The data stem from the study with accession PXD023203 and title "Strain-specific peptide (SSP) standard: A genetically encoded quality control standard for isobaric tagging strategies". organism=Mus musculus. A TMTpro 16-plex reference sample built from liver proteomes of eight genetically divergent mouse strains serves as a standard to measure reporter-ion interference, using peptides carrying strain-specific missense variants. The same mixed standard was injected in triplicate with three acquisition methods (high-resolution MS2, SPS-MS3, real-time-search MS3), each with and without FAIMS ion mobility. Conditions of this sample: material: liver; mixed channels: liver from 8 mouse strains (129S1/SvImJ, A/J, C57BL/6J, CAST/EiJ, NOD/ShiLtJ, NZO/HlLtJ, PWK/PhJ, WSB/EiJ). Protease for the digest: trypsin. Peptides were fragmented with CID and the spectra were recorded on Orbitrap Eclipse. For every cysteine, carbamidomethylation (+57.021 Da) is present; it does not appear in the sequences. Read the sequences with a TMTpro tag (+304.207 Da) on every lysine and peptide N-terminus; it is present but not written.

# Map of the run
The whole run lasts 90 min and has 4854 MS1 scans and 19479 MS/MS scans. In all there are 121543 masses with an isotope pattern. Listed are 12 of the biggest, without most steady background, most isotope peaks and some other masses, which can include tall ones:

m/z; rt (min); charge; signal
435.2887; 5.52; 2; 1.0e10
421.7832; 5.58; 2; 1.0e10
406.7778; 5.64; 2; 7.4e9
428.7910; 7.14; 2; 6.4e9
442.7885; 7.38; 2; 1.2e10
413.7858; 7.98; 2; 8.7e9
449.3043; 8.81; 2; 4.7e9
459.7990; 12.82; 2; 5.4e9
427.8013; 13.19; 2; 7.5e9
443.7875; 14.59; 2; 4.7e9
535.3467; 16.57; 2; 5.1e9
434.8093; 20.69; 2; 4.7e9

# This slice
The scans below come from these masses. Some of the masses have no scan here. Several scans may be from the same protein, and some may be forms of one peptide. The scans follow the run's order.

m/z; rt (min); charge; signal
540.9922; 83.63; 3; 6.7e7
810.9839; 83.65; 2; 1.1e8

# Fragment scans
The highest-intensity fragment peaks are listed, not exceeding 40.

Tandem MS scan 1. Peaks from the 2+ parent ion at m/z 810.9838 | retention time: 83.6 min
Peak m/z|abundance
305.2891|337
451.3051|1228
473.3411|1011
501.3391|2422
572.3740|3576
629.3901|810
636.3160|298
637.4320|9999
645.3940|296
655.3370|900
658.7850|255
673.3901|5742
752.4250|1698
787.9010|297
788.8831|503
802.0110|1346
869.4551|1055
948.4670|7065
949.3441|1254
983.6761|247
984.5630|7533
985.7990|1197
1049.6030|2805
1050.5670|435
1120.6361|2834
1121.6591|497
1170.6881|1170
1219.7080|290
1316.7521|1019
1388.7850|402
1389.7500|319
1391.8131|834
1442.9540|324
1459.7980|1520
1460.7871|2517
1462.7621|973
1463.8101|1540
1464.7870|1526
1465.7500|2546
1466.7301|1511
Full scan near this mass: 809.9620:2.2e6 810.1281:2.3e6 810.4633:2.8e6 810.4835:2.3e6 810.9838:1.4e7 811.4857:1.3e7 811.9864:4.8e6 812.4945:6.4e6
Possible peptides:
1) PVATPVDWK (almost certain, 99%)
Protein: Peroxiredoxin-6 (Prdx6, O08709)
Matched peaks: 752.43 y3 +DWK | 1049.60 y6 +TPV | 1120.64 y7 +A | 1219.71 y8 +V | 501.34 b2 +PV | 572.37 b3 +A | 984.56 b7 | 473.34 a2

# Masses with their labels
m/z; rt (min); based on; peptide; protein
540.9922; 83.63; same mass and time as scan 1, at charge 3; PVATPVDWK; Prdx6
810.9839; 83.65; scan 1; PVATPVDWK; Prdx6